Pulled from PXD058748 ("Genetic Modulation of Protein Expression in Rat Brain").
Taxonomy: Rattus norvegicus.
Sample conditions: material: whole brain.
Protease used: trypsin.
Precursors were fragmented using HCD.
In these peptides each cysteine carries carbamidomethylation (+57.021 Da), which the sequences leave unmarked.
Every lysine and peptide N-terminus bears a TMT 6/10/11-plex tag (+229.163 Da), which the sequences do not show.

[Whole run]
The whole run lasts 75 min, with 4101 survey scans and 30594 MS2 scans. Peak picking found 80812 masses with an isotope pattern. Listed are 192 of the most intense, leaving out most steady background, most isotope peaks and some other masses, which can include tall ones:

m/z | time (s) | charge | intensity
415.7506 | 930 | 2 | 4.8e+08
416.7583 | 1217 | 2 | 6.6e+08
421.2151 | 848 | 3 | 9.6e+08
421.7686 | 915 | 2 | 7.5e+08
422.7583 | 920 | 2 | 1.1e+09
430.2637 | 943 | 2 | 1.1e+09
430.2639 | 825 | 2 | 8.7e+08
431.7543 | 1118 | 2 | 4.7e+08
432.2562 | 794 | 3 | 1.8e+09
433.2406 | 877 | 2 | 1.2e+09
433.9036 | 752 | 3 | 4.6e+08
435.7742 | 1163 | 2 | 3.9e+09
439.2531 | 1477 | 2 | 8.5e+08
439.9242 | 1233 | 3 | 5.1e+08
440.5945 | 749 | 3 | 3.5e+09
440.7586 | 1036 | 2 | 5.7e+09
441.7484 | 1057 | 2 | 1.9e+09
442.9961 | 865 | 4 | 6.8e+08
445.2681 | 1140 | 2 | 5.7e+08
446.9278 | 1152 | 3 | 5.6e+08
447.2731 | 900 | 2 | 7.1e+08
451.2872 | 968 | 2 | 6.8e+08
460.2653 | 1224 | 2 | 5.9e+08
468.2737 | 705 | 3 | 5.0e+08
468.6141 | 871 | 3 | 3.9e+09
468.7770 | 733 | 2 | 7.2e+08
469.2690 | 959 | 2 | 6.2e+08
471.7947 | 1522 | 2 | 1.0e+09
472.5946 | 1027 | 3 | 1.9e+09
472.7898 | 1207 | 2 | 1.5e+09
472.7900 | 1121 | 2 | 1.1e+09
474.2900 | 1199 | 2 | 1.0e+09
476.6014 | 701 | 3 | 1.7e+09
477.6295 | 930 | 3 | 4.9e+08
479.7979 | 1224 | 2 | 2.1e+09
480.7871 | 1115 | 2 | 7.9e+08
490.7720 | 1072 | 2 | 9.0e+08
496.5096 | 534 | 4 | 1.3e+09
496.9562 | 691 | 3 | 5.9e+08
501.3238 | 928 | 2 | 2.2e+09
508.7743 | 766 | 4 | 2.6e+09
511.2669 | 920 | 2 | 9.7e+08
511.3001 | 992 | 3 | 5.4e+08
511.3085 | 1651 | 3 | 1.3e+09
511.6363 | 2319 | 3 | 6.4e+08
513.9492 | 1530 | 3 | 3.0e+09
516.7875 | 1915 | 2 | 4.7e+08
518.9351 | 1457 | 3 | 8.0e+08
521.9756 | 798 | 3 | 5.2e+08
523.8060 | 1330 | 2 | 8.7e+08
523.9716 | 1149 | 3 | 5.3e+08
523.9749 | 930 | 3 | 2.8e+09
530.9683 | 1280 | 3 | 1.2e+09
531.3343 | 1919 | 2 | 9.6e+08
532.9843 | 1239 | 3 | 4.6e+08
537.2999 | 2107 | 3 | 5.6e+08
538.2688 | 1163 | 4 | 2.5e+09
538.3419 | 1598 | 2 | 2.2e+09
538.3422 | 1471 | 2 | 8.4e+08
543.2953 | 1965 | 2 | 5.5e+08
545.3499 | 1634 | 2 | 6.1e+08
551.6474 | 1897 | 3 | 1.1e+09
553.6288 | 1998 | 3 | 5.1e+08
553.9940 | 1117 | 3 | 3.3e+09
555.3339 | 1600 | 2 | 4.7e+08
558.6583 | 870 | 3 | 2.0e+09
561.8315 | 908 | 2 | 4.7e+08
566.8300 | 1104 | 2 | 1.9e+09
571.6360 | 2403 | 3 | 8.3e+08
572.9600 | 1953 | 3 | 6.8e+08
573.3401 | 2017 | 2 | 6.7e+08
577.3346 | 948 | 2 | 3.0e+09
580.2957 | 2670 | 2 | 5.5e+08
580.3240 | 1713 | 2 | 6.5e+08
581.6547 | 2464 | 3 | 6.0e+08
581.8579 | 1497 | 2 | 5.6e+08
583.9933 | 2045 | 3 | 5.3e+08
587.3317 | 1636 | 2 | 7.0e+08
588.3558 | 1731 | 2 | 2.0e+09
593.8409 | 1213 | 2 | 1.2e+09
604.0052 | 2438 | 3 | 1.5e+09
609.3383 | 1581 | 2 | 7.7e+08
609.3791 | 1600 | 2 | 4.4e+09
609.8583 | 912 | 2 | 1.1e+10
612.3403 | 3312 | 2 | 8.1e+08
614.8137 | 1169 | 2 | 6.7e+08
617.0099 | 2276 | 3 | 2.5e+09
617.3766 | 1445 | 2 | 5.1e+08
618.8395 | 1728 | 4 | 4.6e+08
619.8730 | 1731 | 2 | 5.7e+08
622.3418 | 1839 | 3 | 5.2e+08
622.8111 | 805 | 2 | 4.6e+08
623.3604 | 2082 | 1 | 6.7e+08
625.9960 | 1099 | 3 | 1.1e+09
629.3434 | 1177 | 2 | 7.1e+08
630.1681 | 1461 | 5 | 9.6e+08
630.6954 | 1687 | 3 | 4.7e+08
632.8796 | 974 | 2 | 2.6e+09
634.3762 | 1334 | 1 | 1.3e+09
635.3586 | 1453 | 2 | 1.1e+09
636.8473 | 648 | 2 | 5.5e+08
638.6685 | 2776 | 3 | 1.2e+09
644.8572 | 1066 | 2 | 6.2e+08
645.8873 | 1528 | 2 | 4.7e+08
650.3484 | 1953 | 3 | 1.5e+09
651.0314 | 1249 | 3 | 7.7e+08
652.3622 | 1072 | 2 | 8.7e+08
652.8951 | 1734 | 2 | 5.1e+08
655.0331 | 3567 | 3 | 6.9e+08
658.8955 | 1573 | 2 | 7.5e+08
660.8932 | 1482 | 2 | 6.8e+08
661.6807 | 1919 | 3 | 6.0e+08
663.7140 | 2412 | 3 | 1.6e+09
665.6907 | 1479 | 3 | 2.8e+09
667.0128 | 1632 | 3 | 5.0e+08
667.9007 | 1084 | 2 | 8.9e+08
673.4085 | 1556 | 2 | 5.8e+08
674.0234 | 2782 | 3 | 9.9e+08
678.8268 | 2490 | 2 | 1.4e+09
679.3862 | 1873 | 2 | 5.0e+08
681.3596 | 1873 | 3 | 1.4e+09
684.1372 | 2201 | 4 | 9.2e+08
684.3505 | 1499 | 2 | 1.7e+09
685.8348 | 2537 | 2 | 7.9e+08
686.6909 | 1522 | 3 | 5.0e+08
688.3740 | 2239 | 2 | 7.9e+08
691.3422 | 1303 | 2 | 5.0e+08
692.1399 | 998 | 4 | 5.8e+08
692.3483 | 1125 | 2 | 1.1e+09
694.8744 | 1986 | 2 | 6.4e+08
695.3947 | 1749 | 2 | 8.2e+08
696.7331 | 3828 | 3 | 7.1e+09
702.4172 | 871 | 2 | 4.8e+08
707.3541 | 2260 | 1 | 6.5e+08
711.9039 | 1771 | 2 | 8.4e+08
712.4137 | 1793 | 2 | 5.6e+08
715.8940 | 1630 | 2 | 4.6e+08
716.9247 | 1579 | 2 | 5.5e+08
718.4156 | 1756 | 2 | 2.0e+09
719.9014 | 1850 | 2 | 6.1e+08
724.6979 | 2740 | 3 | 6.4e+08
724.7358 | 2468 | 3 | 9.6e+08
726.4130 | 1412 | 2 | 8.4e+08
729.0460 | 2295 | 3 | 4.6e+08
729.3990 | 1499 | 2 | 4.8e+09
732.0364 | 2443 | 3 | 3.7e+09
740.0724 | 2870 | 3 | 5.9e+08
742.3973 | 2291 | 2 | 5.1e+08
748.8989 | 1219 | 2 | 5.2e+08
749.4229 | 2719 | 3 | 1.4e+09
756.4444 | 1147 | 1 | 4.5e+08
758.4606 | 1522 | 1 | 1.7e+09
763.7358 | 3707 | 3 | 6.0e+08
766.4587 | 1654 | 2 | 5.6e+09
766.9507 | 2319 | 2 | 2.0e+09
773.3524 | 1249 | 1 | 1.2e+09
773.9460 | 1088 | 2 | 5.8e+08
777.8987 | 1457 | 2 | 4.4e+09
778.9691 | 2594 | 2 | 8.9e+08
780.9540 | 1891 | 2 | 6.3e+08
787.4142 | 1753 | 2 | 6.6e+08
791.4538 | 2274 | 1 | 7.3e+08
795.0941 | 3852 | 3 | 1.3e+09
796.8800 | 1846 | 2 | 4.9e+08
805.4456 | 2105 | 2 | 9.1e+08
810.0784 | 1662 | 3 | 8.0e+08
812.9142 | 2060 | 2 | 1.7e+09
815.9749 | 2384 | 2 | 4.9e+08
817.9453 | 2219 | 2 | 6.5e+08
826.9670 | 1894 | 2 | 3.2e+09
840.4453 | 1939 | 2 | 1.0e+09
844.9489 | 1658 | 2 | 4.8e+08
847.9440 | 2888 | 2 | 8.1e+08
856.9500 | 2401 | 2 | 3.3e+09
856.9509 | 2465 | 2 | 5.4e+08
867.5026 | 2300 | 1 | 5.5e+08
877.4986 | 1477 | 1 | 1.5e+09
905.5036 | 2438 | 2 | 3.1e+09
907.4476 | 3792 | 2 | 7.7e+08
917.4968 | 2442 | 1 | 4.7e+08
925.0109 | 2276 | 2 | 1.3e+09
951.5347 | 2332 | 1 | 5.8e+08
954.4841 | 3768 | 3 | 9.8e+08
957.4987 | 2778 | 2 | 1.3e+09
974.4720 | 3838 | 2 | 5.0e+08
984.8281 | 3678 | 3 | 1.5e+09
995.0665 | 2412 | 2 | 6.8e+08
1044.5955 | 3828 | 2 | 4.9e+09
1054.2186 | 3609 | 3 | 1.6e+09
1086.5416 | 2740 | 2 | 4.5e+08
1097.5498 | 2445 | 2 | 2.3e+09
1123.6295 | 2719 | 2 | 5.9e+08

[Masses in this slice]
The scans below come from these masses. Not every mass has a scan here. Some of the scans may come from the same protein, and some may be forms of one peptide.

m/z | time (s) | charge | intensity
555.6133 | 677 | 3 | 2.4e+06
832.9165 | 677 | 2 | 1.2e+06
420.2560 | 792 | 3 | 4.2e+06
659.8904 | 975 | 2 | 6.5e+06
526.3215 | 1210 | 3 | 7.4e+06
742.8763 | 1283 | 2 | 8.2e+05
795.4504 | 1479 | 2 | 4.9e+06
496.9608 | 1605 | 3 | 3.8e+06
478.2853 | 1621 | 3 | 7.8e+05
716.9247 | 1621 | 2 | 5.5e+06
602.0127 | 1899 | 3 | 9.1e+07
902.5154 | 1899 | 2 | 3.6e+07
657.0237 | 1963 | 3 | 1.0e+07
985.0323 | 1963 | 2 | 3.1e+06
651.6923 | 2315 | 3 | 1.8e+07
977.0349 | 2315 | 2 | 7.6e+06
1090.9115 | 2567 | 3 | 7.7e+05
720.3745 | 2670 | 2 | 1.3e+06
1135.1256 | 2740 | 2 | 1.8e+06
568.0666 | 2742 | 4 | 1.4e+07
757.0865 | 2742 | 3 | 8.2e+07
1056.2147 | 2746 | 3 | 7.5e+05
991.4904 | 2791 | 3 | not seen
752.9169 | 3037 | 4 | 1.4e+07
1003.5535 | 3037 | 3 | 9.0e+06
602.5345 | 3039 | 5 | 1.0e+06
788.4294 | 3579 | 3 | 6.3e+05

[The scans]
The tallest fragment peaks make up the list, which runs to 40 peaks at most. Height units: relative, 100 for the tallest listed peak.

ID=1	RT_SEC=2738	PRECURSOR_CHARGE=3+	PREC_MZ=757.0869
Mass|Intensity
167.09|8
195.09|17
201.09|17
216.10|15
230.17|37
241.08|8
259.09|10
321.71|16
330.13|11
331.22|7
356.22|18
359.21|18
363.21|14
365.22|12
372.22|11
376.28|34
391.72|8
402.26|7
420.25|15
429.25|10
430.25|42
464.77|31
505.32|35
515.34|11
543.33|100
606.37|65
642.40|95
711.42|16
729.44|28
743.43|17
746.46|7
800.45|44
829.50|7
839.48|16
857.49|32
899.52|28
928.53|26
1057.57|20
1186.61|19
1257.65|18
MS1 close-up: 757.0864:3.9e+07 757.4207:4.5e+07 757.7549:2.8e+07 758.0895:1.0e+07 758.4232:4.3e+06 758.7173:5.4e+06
Proposed sequence: EAIVSQAEEAIVGHTEK
Assignment confidence: 99%
Source protein: a variant or close relative of A-kinase anchor protein 5 (Akap5, P24587)
Peak annotations:
- y1, 376.28
- y2, 505.32
- y3, 606.37
- y4, 743.43
- y4 2+, 372.22
- y5, 800.45
- y6, 899.52
- b1, 359.21
- b2, 430.25
- b3, 543.33
- b4, 642.40
- b5, 729.44
- b6, 857.49
- b7, 928.53
- b8, 1057.57
- b9, 1186.61
- b10, 1257.65
- y4-H2O 2+, 363.21
- y5-H2O 2+, 391.72
- b5-H2O, 711.42
- b6-H2O, 839.48
- a1, 331.22
- a2, 402.26
- a3, 515.34
- a6, 829.50
- internal-GH-CO, 167.09
- internal-GH, 195.09
- internal-AE, 201.09
- internal-SQ, 216.10
- internal-EE-H2O, 241.08
- internal-EE, 259.09
- internal-AEE, 330.13
- cleaved tag, 230.17

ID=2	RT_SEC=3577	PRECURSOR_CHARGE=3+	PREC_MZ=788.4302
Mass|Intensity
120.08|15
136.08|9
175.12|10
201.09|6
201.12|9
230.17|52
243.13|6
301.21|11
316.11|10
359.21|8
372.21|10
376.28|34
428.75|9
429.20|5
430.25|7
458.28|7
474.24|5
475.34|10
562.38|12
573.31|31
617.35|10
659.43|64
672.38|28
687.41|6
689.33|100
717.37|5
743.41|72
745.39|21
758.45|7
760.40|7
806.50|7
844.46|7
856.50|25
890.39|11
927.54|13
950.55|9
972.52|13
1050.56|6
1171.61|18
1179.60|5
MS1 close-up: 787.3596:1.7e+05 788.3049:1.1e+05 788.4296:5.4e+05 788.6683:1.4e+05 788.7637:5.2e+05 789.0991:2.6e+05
Proposed sequence: EVDVALAEDLEGSFPSVK
Assignment confidence: 99%
Source protein: Protein SAAL1 (Saal1, A0A0G2JUP9)
Peak annotations:
- y1, 376.28
- y2, 475.34
- y3, 562.38
- y4, 659.43
- y5, 806.50
- y7, 950.55
- b1, 359.21
- b2, 458.28
- b3, 573.31
- b4, 672.38
- b5, 743.41
- b6, 856.50
- b7, 927.54
- b9, 1171.61
- y12-H2O 2+, 745.39
- internal-AE, 201.09
- internal-LE, 243.13
- internal-AED, 316.11
- internal-LAED, 429.20
- Imm-F, 120.08
- cleaved tag, 230.17

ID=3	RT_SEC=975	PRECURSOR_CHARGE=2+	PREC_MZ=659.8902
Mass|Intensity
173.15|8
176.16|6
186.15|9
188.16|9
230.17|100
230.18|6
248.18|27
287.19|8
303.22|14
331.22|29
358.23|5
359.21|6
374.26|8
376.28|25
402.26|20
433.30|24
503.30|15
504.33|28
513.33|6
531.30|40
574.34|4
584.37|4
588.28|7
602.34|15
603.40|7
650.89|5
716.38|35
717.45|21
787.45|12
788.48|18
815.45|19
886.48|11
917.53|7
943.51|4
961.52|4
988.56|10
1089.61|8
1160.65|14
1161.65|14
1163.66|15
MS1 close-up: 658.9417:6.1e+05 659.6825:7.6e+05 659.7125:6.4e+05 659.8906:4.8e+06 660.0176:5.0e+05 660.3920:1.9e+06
Proposed sequence: TAEAGGVAGK
Assignment confidence: 99%
Source protein: Poly [ADP-ribose] polymerase 1 (Parp1, P27008)
Peak annotations:
- y1, 376.28
- y2, 433.30
- y3, 504.33
- y4, 603.40
- y6, 717.45
- y7, 788.48
- y8, 917.53
- y9, 988.56
- b1, 331.22
- b2, 402.26
- b3, 531.30
- b4, 602.34
- b6, 716.38
- b7, 815.45
- b8, 886.48
- b9, 943.51
- a1, 303.22
- a2, 374.26
- a3, 503.30
- a4, 574.34
- a7, 787.45
- precursor-H2O 2+, 650.89
- cleaved tag, 230.17

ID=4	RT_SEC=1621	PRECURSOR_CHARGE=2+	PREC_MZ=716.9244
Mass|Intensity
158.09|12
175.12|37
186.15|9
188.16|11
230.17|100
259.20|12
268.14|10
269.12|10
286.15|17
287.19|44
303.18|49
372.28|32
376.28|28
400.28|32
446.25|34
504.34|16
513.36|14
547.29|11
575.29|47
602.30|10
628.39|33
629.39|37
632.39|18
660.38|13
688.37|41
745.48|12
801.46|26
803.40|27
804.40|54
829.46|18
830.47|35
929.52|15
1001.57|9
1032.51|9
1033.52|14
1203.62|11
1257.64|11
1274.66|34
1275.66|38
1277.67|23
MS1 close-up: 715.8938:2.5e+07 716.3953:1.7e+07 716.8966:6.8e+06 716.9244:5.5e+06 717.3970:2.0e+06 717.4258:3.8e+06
Proposed sequence: TDELIQQK
Assignment confidence: 99%
Source protein: ATP-binding cassette subfamily C member 4 (Abcc4, F1M3J4)
Peak annotations:
- y1, 376.28
- y2, 504.34
- y3, 632.39
- y4, 745.48
- b2, 446.25
- b3, 575.29
- b4, 688.37
- b5, 801.46
- b6, 929.52
- a3, 547.29
- a4, 660.38
- cleaved tag, 230.17
Apparently also in the isolation window: GIIDSNIGEQR (2+), giving y1 175.12, y2 303.18, b2 400.28, b3 513.36, b4 628.39, y7 803.40, b6 829.46

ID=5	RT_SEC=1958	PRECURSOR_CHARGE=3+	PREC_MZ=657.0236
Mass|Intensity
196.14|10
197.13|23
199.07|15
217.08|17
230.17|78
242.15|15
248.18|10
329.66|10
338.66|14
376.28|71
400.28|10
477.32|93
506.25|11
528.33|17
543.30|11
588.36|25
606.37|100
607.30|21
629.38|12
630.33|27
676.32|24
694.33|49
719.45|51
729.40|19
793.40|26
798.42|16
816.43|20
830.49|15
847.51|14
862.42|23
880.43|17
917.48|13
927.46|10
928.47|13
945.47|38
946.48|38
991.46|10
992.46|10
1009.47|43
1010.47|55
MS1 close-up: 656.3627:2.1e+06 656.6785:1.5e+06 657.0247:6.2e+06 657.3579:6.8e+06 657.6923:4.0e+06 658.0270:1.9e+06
Proposed sequence: M[Oxidation]ETSVSEIQIETK
Assignment confidence: 99%
Source protein: A-kinase anchor protein 5 (Akap5, P24587)
Peak annotations:
- y1, 376.28
- y2, 477.32
- y3, 606.37
- y4, 719.45
- y5, 847.51
- b2, 506.25
- b3, 607.30
- b4, 694.33
- b5, 793.40
- b6, 880.43
- b7, 1009.47
- y3-H2O, 588.36
- y5-NH3, 830.49
- b3-CH4SO, 543.30
- b4-CH4SO, 630.33
- b4-H2O, 676.32
- b5-CH4SO, 729.40
- b6-CH4SO, 816.43
- b6-H2O, 862.42
- b7-CH4SO, 945.47
- b7-H2O, 991.46
- internal-SE-H2O, 199.07
- internal-SE, 217.08
- internal-IQ, 242.15
- cleaved tag, 230.17
- b7-CH4SO isotope, 946.48
- b7-H2O isotope, 992.46

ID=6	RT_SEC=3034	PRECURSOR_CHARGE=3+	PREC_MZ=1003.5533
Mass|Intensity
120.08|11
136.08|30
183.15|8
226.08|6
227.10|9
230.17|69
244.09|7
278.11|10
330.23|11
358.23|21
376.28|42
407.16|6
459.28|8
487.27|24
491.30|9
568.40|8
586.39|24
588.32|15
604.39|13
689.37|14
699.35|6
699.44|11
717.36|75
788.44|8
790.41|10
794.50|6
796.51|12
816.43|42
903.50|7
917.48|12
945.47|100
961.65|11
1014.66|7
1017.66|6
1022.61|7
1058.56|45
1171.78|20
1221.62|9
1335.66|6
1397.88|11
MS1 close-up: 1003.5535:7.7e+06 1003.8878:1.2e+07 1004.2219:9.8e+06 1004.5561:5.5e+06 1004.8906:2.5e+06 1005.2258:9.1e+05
Proposed sequence: QETEVELYNEFPEPIKLDK
Assignment confidence: 99%
Source protein: Ras-related protein Rab-7a (Rab7a, P09527)
Peak annotations:
- y1, 376.28
- y2, 491.30
- y3, 604.39
- y4, 961.65
- y6, 1171.78
- y6 2+, 586.39
- y8, 1397.88
- y8 2+, 699.44
- b1, 358.23
- b2, 487.27
- b3, 588.32
- b4, 717.36
- b5, 816.43
- b6, 945.47
- b7, 1058.56
- b8, 1221.62
- b9, 1335.66
- b4-H2O, 699.35
- a1, 330.23
- a2, 459.28
- a4, 689.37
- a5, 788.44
- a6, 917.48
- internal-NE-H2O, 226.08
- internal-PE, 227.10
- internal-NE, 244.09
- internal-YN, 278.11
- internal-YNE, 407.16
- internal-PIK, 568.40
- internal-PEPIK, 794.50
- internal-PIKLD, 796.51
- Imm-F, 120.08
- Imm-Y, 136.08
- cleaved tag, 230.17

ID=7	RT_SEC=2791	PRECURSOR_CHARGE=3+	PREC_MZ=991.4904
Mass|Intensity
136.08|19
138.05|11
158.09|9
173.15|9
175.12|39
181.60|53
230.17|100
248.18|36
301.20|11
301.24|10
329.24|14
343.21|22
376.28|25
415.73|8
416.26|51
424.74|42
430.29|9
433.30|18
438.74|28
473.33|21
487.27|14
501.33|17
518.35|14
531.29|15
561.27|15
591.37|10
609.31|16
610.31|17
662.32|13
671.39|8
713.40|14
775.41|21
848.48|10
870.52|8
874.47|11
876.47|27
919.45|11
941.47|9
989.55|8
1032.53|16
Proposed sequence: VTAM[Oxidation]EYLNGQDCSLLLTATDDGAIR
Assignment confidence: 90%
Source protein: Regulatory associated protein of MTOR, complex 1 (Rptor, D3ZDU2)
Peak annotations:
- y1, 175.12
- y4, 416.26
- y5, 531.29
- y9, 919.45
- y10, 1032.53
- b1, 329.24
- b2, 430.29
- b3, 501.33
- y1-NH3, 158.09
- b5-CH4SO, 713.40
- b6-CH4SO, 876.47
- b7-CH4SO, 989.55
- a1, 301.24
- a3, 473.33
- Imm-Y, 136.08
- cleaved tag, 230.17

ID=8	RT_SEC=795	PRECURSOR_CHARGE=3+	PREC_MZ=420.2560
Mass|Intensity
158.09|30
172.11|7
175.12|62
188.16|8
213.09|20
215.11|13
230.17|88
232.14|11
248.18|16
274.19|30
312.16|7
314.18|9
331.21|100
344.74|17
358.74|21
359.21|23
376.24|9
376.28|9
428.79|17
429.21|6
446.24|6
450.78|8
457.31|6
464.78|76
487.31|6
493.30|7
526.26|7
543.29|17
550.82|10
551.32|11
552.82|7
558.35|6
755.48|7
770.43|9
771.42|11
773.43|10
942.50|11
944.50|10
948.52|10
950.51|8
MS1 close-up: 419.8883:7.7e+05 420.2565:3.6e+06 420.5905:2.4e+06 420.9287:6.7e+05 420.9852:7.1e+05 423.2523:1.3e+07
Proposed sequence: EKPDVGR
Assignment confidence: 99%
Source protein: Conserved oligomeric Golgi complex subunit 8 (Cog8, A6IYY8)
Peak annotations:
- y1, 175.12
- y2, 232.14
- y3, 331.21
- y4, 446.24
- y5, 543.29
- y6 2+, 450.78
- b1, 359.21
- b2 2+, 358.74
- b4 2+, 464.78
- y1-NH3, 158.09
- y2-NH3, 215.11
- y3-NH3, 314.18
- y4-NH3, 429.21
- y5-NH3, 526.26
- internal-PD, 213.09
- internal-PDV, 312.16
- cleaved tag, 230.17

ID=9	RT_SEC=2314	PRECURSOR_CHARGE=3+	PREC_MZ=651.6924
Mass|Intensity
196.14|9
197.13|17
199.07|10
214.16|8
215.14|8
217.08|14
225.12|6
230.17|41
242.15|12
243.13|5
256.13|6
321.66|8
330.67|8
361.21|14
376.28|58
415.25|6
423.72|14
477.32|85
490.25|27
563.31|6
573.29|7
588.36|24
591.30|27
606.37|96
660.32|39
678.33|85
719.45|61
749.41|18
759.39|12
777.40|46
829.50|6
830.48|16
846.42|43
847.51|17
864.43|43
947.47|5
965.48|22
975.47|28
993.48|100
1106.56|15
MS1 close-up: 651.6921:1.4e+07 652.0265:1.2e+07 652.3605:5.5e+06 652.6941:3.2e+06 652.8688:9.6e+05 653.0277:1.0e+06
Compared with scan 5, the neutral mass is about 15.99 Da lighter. Recurring here: that scan's y1, y2, y3, y4 and y5. Moved by the same mass: that scan's b2 to 490.25, b3 to 591.30, b4 to 678.33, b5 to 777.40, b6 to 864.43.
Proposed sequence: METSVSEIQIETK
Assignment confidence: 99%
Source protein: A-kinase anchor protein 5 (Akap5, P24587)
Peak annotations:
- y1, 376.28
- y2, 477.32
- y3, 606.37
- y4, 719.45
- y5, 847.51
- b1, 361.21
- b2, 490.25
- b3, 591.30
- b4, 678.33
- b5, 777.40
- b6, 864.43
- b7, 993.48
- b8, 1106.56
- y3-H2O, 588.36
- y5-H2O, 829.50
- y5-NH3, 830.48
- y5-H2O 2+, 415.25
- b3-H2O, 573.29
- b4-H2O, 660.32
- b5-H2O, 759.39
- b6-H2O, 846.42
- b7-H2O, 975.47
- a3, 563.31
- a5, 749.41
- a7, 965.48
- internal-SE-H2O, 199.07
- internal-IQ-CO, 214.16
- internal-EI-CO, 215.14
- internal-SE, 217.08
- internal-EI-H2O, 225.12
- internal-IQ, 242.15
- internal-EI, 243.13
- cleaved tag, 230.17

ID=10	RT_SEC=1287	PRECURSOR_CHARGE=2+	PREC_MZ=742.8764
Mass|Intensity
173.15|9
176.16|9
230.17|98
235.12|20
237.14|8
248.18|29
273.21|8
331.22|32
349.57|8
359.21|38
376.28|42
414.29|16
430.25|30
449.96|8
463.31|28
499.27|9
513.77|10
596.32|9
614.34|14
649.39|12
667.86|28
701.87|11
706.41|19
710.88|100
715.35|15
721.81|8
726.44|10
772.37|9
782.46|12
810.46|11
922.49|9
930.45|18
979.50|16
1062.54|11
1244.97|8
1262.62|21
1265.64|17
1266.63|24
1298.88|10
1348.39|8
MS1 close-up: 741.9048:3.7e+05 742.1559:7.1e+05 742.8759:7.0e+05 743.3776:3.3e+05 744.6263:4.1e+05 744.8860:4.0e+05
Proposed sequence: EM[Oxidation]GSEGWSK
Assignment confidence: 98%
Source protein: Zinc finger MYND domain-containing protein 10 (Zmynd10, Q6AXZ5)
Peak annotations:
- y1, 376.28
- y2, 463.31
- y3, 649.39
- y4, 706.41
- y6, 922.49
- y7, 979.50
- b1, 359.21
- y8-CH4SO, 1062.54
- b3-CH4SO, 499.27
- b5-CH4SO, 715.35
- b6-CH4SO, 772.37
- a1, 331.22
- precursor-CH4SO 2+, 710.88
- cleaved tag, 230.17

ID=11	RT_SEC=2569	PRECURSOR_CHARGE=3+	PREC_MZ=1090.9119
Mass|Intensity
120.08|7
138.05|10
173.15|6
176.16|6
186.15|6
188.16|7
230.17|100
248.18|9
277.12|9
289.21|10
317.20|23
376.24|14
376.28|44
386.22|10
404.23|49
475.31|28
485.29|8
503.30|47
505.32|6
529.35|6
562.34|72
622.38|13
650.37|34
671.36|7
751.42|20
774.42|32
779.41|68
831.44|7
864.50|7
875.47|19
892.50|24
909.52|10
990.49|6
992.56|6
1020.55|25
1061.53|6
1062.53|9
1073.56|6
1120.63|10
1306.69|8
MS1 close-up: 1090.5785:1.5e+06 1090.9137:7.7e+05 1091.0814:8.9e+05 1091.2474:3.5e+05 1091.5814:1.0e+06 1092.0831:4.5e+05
Proposed sequence: SVLSQAEEATVGHTEEATVIQAQSQAK
Assignment confidence: 60%
Alternatives: SSVSSHRPKDGGASGPPPGRPVGASSGPAR (confidence 10%); none of these (confidence 30%)
The evidence is split between these peptides.
Source protein: A-kinase anchor protein 5 (Akap5, P24587), if the peptide is right
Peak annotations (top candidate):
- y1, 376.28
- b1, 317.20
- b3, 529.35
- b8, 1073.56
- a1, 289.21
- cleaved tag, 230.17

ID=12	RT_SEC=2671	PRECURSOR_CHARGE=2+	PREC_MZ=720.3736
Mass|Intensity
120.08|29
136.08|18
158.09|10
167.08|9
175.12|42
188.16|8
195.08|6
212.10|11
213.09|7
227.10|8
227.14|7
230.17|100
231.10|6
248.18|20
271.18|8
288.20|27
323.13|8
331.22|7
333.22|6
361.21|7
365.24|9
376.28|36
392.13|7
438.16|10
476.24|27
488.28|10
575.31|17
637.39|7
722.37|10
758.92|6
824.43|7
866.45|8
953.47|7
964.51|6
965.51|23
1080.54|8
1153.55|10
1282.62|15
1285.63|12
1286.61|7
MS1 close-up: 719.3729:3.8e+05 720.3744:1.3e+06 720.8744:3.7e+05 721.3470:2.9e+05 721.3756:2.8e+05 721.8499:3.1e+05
Proposed sequence: MDVFTEAELR
Assignment confidence: 99%
Source protein: Conserved oligomeric Golgi complex subunit 8 (Cog8, A6IYY8)
Peak annotations:
- y1, 175.12
- y2, 288.20
- y4, 488.28
- y8, 964.51
- b1, 361.21
- b2, 476.24
- b3, 575.31
- b4, 722.37
- y1-NH3, 158.09
- y2-NH3, 271.18
- a1, 333.22
- Imm-F, 120.08
- cleaved tag, 230.17

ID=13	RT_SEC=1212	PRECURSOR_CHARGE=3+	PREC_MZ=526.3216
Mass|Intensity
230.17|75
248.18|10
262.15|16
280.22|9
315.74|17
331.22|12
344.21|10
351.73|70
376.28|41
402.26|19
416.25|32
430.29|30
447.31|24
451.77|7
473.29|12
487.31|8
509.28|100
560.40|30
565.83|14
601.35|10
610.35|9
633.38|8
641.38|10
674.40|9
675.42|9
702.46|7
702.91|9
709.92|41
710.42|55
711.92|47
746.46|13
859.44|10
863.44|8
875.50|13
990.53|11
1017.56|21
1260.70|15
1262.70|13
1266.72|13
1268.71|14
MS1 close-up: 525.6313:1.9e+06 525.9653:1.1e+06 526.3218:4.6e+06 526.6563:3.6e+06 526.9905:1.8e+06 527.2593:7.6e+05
Proposed sequence: KDEADLAK
Assignment confidence: 99%
Source protein: ATP-dependent RNA helicase DHX29 (Dhx29, D3ZHW0)
Peak annotations:
- y1, 376.28
- y2, 447.31
- y3, 560.40
- y4, 675.42
- y5, 746.46
- y6, 875.50
- y7, 990.53
- b2, 702.46
- b2 2+, 351.73
- b3 2+, 416.25
- b4 2+, 451.77
- b5, 1017.56
- b5 2+, 509.28
- b6 2+, 565.83
- b7 2+, 601.35
- y2-NH3, 430.29
- cleaved tag, 230.17

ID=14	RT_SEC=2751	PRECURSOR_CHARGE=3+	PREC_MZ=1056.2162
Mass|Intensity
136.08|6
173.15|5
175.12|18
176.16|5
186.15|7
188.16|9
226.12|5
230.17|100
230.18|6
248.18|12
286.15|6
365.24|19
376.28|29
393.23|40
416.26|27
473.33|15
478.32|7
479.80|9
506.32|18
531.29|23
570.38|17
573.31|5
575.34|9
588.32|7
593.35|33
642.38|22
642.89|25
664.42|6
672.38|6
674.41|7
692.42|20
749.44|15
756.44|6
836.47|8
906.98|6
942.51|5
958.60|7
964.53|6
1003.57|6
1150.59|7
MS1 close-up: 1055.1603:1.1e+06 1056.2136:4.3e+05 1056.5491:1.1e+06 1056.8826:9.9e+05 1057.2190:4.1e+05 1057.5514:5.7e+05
Proposed sequence: YISVGSQADANVIDLTGDDKDDLQR
Assignment confidence: 99%
Source protein: Ubiquitin carboxyl-terminal hydrolase 25 (Usp25, A0A8I5ZPF8)
Peak annotations:
- y1, 175.12
- y3, 416.26
- y4, 531.29
- y6, 1003.57
- b1, 393.23
- b2, 506.32
- b3, 593.35
- b4, 692.42
- b5, 749.44
- b6, 836.47
- b7, 964.53
- b9, 1150.59
- y2-NH3, 286.15
- b3-H2O, 575.34
- b4-H2O, 674.41
- a1, 365.24
- a2, 478.32
- a4, 664.42
- internal-DDK, 588.32
- Imm-Y, 136.08
- cleaved tag, 230.17

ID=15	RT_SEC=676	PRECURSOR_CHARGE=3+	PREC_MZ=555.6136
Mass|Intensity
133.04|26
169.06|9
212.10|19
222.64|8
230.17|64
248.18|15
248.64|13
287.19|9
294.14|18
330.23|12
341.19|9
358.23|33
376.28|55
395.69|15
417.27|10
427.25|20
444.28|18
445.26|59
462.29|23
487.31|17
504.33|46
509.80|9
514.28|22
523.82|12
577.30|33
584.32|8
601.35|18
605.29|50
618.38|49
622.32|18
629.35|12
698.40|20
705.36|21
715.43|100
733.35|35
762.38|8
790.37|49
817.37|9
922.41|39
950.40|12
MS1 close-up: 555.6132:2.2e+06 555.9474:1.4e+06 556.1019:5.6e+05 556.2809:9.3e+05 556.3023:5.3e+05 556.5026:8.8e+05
Proposed sequence: GASCQGCPNQK
Assignment confidence: 99%
Source protein: Cytosolic Fe-S cluster assembly factor NUBP1 (Nubp1, Q5I0L4)
Peak annotations:
- y1, 376.28
- y2, 504.33
- y3, 618.38
- y4, 715.43
- b1, 287.19
- b2, 358.23
- b3, 445.26
- b4, 605.29
- b5, 733.35
- b6, 790.37
- b7, 950.40
- y2-NH3, 487.31
- y3-NH3, 601.35
- y4-NH3, 698.40
- b3-H2O, 427.25
- a2, 330.23
- a3, 417.27
- a4, 577.30
- a5, 705.36
- a6, 762.38
- a7, 922.41
- internal-PN, 212.10
- Imm-C(cam), 133.04
- cleaved tag, 230.17

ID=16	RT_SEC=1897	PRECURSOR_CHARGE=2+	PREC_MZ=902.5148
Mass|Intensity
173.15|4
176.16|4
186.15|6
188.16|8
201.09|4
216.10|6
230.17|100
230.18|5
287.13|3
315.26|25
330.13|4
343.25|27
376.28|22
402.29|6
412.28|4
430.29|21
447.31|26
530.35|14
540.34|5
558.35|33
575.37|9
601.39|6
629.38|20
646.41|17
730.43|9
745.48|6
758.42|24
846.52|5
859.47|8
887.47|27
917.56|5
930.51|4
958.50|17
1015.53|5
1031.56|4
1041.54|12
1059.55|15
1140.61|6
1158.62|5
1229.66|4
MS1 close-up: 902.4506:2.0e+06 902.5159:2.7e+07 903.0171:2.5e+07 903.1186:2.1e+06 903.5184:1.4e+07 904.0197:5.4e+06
Proposed sequence: LSQAEEATVAQAK
Assignment confidence: 99%
Source protein: A-kinase anchor protein 5 (Akap5, P24587)
Peak annotations:
- y1, 376.28
- y2, 447.31
- y3, 575.37
- y4, 646.41
- y5, 745.48
- y6, 846.52
- y7, 917.56
- b1, 343.25
- b2, 430.29
- b3, 558.35
- b4, 629.38
- b5, 758.42
- b6, 887.47
- b7, 958.50
- b8, 1059.55
- b9, 1158.62
- b10, 1229.66
- b2-H2O, 412.28
- b3-H2O, 540.34
- b8-H2O, 1041.54
- b9-H2O, 1140.61
- a1, 315.26
- a2, 402.29
- a3, 530.35
- a4, 601.39
- a5, 730.43
- a6, 859.47
- a7, 930.51
- a8, 1031.56
- internal-AE, 201.09
- internal-SQ, 216.10
- internal-SQA, 287.13
- internal-AEE, 330.13
- cleaved tag, 230.17

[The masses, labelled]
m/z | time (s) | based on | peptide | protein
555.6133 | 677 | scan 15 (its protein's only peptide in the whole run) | GASCQGCPNQK | Nubp1 (rests on one peptide)
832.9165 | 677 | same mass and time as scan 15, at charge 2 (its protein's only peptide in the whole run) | GASCQGCPNQK | Nubp1 (rests on one peptide)
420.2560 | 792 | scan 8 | EKPDVGR | Cog8
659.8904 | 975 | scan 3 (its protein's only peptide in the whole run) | TAEAGGVAGK | Parp1 (rests on one peptide)
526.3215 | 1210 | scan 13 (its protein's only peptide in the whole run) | KDEADLAK | Dhx29 (rests on one peptide)
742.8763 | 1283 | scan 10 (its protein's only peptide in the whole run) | EM[Oxidation]GSEGWSK | Zmynd10 (rests on one peptide)
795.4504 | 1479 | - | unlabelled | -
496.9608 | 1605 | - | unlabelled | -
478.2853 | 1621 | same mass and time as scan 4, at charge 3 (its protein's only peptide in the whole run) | TDELIQQK | Abcc4 (rests on one peptide)
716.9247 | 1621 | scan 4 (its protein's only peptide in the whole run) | TDELIQQK | Abcc4 (rests on one peptide)
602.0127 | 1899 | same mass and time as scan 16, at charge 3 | LSQAEEATVAQAK | Akap5
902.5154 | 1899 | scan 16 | LSQAEEATVAQAK | Akap5
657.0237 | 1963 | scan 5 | M[Oxidation]ETSVSEIQIETK | Akap5
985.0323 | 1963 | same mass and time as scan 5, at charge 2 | M[Oxidation]ETSVSEIQIETK | Akap5
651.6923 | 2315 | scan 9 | METSVSEIQIETK | Akap5
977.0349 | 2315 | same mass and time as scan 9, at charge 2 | METSVSEIQIETK | Akap5
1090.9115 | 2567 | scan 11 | SVLSQAEEATVGHTEEATVIQAQSQAK (uncertain) | Akap5, if the peptide is right
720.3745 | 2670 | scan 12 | MDVFTEAELR | Cog8
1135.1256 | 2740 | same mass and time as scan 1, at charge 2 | EAIVSQAEEAIVGHTEK | a variant or close relative of Akap5
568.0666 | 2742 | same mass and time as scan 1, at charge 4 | EAIVSQAEEAIVGHTEK | a variant or close relative of Akap5
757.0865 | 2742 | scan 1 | EAIVSQAEEAIVGHTEK | a variant or close relative of Akap5
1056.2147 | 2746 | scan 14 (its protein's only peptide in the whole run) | YISVGSQADANVIDLTGDDKDDLQR | Usp25 (rests on one peptide)
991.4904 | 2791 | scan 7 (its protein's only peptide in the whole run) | VTAM[Oxidation]EYLNGQDCSLLLTATDDGAIR | Rptor (rests on one peptide)
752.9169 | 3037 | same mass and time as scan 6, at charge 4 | QETEVELYNEFPEPIKLDK | Rab7a
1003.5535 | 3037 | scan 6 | QETEVELYNEFPEPIKLDK | Rab7a
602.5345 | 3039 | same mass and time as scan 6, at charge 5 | QETEVELYNEFPEPIKLDK | Rab7a
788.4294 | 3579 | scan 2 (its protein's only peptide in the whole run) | EVDVALAEDLEGSFPSVK | Saal1 (rests on one peptide)

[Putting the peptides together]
- Scans 1, 5, 9 and 16: 3 peptides of A-kinase anchor protein 5 (Akap5, P24587) or of its close relatives. Scan 11 may belong here too.
- Scans 8 and 12: 2 peptides of Conserved oligomeric Golgi complex subunit 8 (Cog8, A6IYY8). These scans cover residues 48-54 and 241-250 of its 634 residues.